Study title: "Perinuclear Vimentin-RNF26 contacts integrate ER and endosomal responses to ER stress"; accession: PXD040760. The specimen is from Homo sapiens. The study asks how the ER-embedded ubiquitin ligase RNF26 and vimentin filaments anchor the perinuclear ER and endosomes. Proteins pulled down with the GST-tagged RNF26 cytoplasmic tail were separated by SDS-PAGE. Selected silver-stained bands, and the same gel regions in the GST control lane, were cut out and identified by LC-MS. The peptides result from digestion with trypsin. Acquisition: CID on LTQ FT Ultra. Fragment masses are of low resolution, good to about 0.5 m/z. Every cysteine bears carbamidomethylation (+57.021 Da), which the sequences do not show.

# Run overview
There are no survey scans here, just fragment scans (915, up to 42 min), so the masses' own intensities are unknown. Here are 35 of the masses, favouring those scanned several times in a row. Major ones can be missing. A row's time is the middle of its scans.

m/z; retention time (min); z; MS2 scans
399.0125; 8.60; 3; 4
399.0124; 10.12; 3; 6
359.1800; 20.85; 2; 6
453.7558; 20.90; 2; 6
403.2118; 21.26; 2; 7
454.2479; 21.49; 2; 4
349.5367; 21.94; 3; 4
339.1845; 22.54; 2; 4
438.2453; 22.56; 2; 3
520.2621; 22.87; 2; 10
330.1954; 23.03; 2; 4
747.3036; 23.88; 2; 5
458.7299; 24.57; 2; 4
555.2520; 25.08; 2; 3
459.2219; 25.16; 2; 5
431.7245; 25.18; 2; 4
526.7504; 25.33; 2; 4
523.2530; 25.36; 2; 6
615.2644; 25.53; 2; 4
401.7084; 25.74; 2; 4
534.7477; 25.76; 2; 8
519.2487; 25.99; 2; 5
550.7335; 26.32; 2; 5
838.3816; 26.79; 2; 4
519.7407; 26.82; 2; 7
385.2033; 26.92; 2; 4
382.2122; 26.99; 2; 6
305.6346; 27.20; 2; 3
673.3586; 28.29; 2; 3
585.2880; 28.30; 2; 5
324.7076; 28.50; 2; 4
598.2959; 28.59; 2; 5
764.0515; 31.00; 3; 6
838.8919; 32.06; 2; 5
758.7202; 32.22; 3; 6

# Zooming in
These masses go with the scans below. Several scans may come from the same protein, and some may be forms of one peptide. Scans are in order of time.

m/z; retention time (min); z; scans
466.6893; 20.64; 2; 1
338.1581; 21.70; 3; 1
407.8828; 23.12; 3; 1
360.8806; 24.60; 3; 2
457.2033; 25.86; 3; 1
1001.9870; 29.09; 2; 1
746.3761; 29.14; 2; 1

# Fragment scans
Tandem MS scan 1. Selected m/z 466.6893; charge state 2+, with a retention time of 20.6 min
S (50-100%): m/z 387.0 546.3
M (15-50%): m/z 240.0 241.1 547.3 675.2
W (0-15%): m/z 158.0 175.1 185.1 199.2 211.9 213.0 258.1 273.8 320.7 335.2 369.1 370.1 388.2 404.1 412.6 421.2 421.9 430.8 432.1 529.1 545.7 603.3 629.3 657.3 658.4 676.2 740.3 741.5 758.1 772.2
Peak annotations: y1 +R 175.1 | y2 +C 335.2 | y4 +PN 546.3 | y4++ 273.8 | y5 +E 675.2 | y6 +P 772.2 | b2 +CP 258.1 | b6 758.1 | y3-NH3 432.1 | y4-NH3 529.1 | y5-H2O 657.3 | b2-H2O 240.0 | b3-H2O 369.1 | b6-H2O 740.3 | b3 or y6++ 387.0 | y4 13C 547.3 | y5 13C 676.2
Putative peptide: CPEPNCR (very high, 99%)

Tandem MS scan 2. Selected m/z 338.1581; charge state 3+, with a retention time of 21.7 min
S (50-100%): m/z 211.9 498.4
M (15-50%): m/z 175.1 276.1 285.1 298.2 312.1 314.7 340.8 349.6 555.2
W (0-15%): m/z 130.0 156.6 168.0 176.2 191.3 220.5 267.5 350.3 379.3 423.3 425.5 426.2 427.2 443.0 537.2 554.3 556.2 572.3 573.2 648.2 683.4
Peak annotations: y1 +R 175.1 | y2 +H 312.1 | y2++ 156.6 | y3++ +Q 220.5 | y4++ +E 285.1 | y5++ +E 349.6 | b4 573.2 | y4-H2O++ 276.1 | y5-H2O++ 340.8 | b2-NH3 298.2 | b3-H2O 426.2 | b4-H2O 555.2 | b4-H2O 13C 556.2
Putative peptide: QWEEQHR (very high, 99%)

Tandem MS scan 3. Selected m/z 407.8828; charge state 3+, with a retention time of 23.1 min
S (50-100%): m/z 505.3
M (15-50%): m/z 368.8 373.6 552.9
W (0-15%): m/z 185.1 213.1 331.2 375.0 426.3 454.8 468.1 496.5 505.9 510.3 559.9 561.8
Peak annotations: y2 +RR 331.2 | y6++ 368.8 | y7++ +D 426.3 | y8++ +G 454.8 | y9++ +T 505.3 | y10++ +L 561.8 | b2 +VL 213.1 | y9-H2O++ 496.5 | y10-H2O++ 552.9 | a2 185.1
Putative peptide: VLTGDYGQGRR (very high, 99%)

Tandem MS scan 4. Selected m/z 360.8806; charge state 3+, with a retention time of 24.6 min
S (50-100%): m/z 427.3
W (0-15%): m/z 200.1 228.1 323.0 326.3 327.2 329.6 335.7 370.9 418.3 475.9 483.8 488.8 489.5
Peak annotations: y6++ 370.9 | y7++ +L 427.3 | y8++ +L 483.8 | b2 +NL 228.1 | a2 200.1
Putative peptide: NLLSPQRPR (very high, 98%)

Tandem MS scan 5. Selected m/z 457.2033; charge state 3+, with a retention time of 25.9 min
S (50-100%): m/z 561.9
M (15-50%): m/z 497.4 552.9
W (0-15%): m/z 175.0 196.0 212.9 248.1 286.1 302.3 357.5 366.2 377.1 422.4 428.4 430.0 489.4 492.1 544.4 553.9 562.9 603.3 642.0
Peak annotations: y4 603.3 | y5++ +Q 366.2 | y7++ +DF 497.4 | y8++ +E 561.9 | y9++ +C 642.0 | y9+++ 428.4 | b2 +SC 248.1 | b3 +E 377.1 | b4 +D 492.1 | y8-H2O++ 552.9
Putative peptide: SCEDFQNWKR (very high, 99%)

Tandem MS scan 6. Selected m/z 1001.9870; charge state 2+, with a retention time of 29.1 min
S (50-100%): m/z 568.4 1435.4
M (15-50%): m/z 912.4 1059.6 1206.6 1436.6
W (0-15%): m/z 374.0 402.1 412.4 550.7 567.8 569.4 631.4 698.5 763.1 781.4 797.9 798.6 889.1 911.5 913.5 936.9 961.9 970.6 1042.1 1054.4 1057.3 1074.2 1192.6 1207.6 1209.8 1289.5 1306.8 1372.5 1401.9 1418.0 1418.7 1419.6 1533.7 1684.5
Peak annotations: y6 568.4 | y8 +TE 798.6 | y9 +N 912.4 | y10 +F 1059.6 | y11 +M(ox) 1206.6 | y14 +NNV 1533.7 | y16++ +QD 889.1 | b6 698.5 | b11 1306.8 | b12 +E 1435.4 | y8-NH3 781.4 | y13-H2O 1401.9 | b11-NH3 1289.5 | b12-NH3 1418.7 | y6 13C 569.4 | y9 13C 913.5 | y11 13C 1207.6
Putative peptide: LLQDNNVM(ox)FNTEPPAGAR (very high, 99%)

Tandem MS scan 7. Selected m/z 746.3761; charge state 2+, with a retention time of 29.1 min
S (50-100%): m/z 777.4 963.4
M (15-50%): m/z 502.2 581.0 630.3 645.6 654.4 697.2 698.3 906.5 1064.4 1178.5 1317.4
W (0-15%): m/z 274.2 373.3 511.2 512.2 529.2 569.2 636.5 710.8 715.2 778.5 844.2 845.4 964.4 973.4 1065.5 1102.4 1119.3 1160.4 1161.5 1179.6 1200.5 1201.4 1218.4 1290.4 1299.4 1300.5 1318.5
Peak annotations: y2 +VR 274.2 | y3 +V 373.3 | y4 +E 502.2 | y5 +Q 630.3 | y6 +F 777.4 | y7 +E 906.5 | y8 +G 963.4 | y9 +T 1064.4 | y10 +N 1178.5 | y11++ +E 654.4 | b5 529.2 | b7 +GE 715.2 | b10 +FQE 1119.3 | b11 +V 1218.4 | y10-H2O 1160.4 | y10-NH3 1161.5 | y11-NH3 1290.4 | b5-H2O 511.2 | b6-NH3 569.2 | b7-H2O 697.2 | b8-H2O 844.2 | b8-NH3 845.4 | b9-NH3 973.4 | b10-NH3 1102.4 | b11-H2O 1200.5 | b11-NH3 1201.4 | y6 13C 778.5 | y8 13C 964.4 | y9 13C 1065.5 | y10 13C 1179.6
Putative peptide: LAENTGEFQEVVR (very high, 99%)

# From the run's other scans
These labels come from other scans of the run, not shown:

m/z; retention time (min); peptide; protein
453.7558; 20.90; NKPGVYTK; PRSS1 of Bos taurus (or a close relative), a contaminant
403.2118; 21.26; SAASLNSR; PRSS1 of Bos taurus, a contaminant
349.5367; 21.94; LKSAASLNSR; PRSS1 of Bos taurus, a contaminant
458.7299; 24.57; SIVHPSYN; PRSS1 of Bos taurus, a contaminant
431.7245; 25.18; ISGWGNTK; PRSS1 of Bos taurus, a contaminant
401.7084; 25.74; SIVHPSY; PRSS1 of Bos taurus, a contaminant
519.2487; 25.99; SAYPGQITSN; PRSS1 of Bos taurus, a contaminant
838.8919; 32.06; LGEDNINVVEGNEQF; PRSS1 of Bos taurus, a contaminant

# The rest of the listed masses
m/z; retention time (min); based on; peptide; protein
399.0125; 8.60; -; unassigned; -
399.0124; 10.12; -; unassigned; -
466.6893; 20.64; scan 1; CPEPNCR; RNF31
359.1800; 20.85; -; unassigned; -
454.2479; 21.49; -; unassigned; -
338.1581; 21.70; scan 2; QWEEQHR; RNF31
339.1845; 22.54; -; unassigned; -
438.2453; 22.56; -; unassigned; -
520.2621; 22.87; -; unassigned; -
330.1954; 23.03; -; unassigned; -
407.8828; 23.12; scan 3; VLTGDYGQGRR; PARP10
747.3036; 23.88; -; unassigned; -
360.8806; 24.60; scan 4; NLLSPQRPR; RNF31
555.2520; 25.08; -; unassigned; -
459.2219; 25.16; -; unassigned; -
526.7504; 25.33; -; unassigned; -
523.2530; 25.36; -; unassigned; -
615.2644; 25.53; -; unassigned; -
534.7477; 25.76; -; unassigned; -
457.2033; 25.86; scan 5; SCEDFQNWKR; RNF31
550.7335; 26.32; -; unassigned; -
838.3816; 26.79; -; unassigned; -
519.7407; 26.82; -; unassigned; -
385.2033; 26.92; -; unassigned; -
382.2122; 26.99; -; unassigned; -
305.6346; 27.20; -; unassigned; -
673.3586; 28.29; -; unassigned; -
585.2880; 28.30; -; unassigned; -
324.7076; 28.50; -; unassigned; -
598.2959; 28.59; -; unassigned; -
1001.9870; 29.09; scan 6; LLQDNNVM(ox)FNTEPPAGAR; RNF31
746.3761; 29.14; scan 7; LAENTGEFQEVVR; PARP10
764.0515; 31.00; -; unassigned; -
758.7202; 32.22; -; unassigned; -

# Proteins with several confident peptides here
- Scans 1, 2, 4, 5 and 6: 5 peptides of E3 ubiquitin-protein ligase RNF31 (RNF31, Q96EP0). These scans cover residues 85-93, 831-837, 840-849, 911-917 and 945-962 of its 1072 residues.
- Scans 3 and 7: 2 peptides of Protein mono-ADP-ribosyltransferase PARP10 (PARP10, Q53GL7). These scans cover residues 823-835 and 948-958 of its 1025 residues.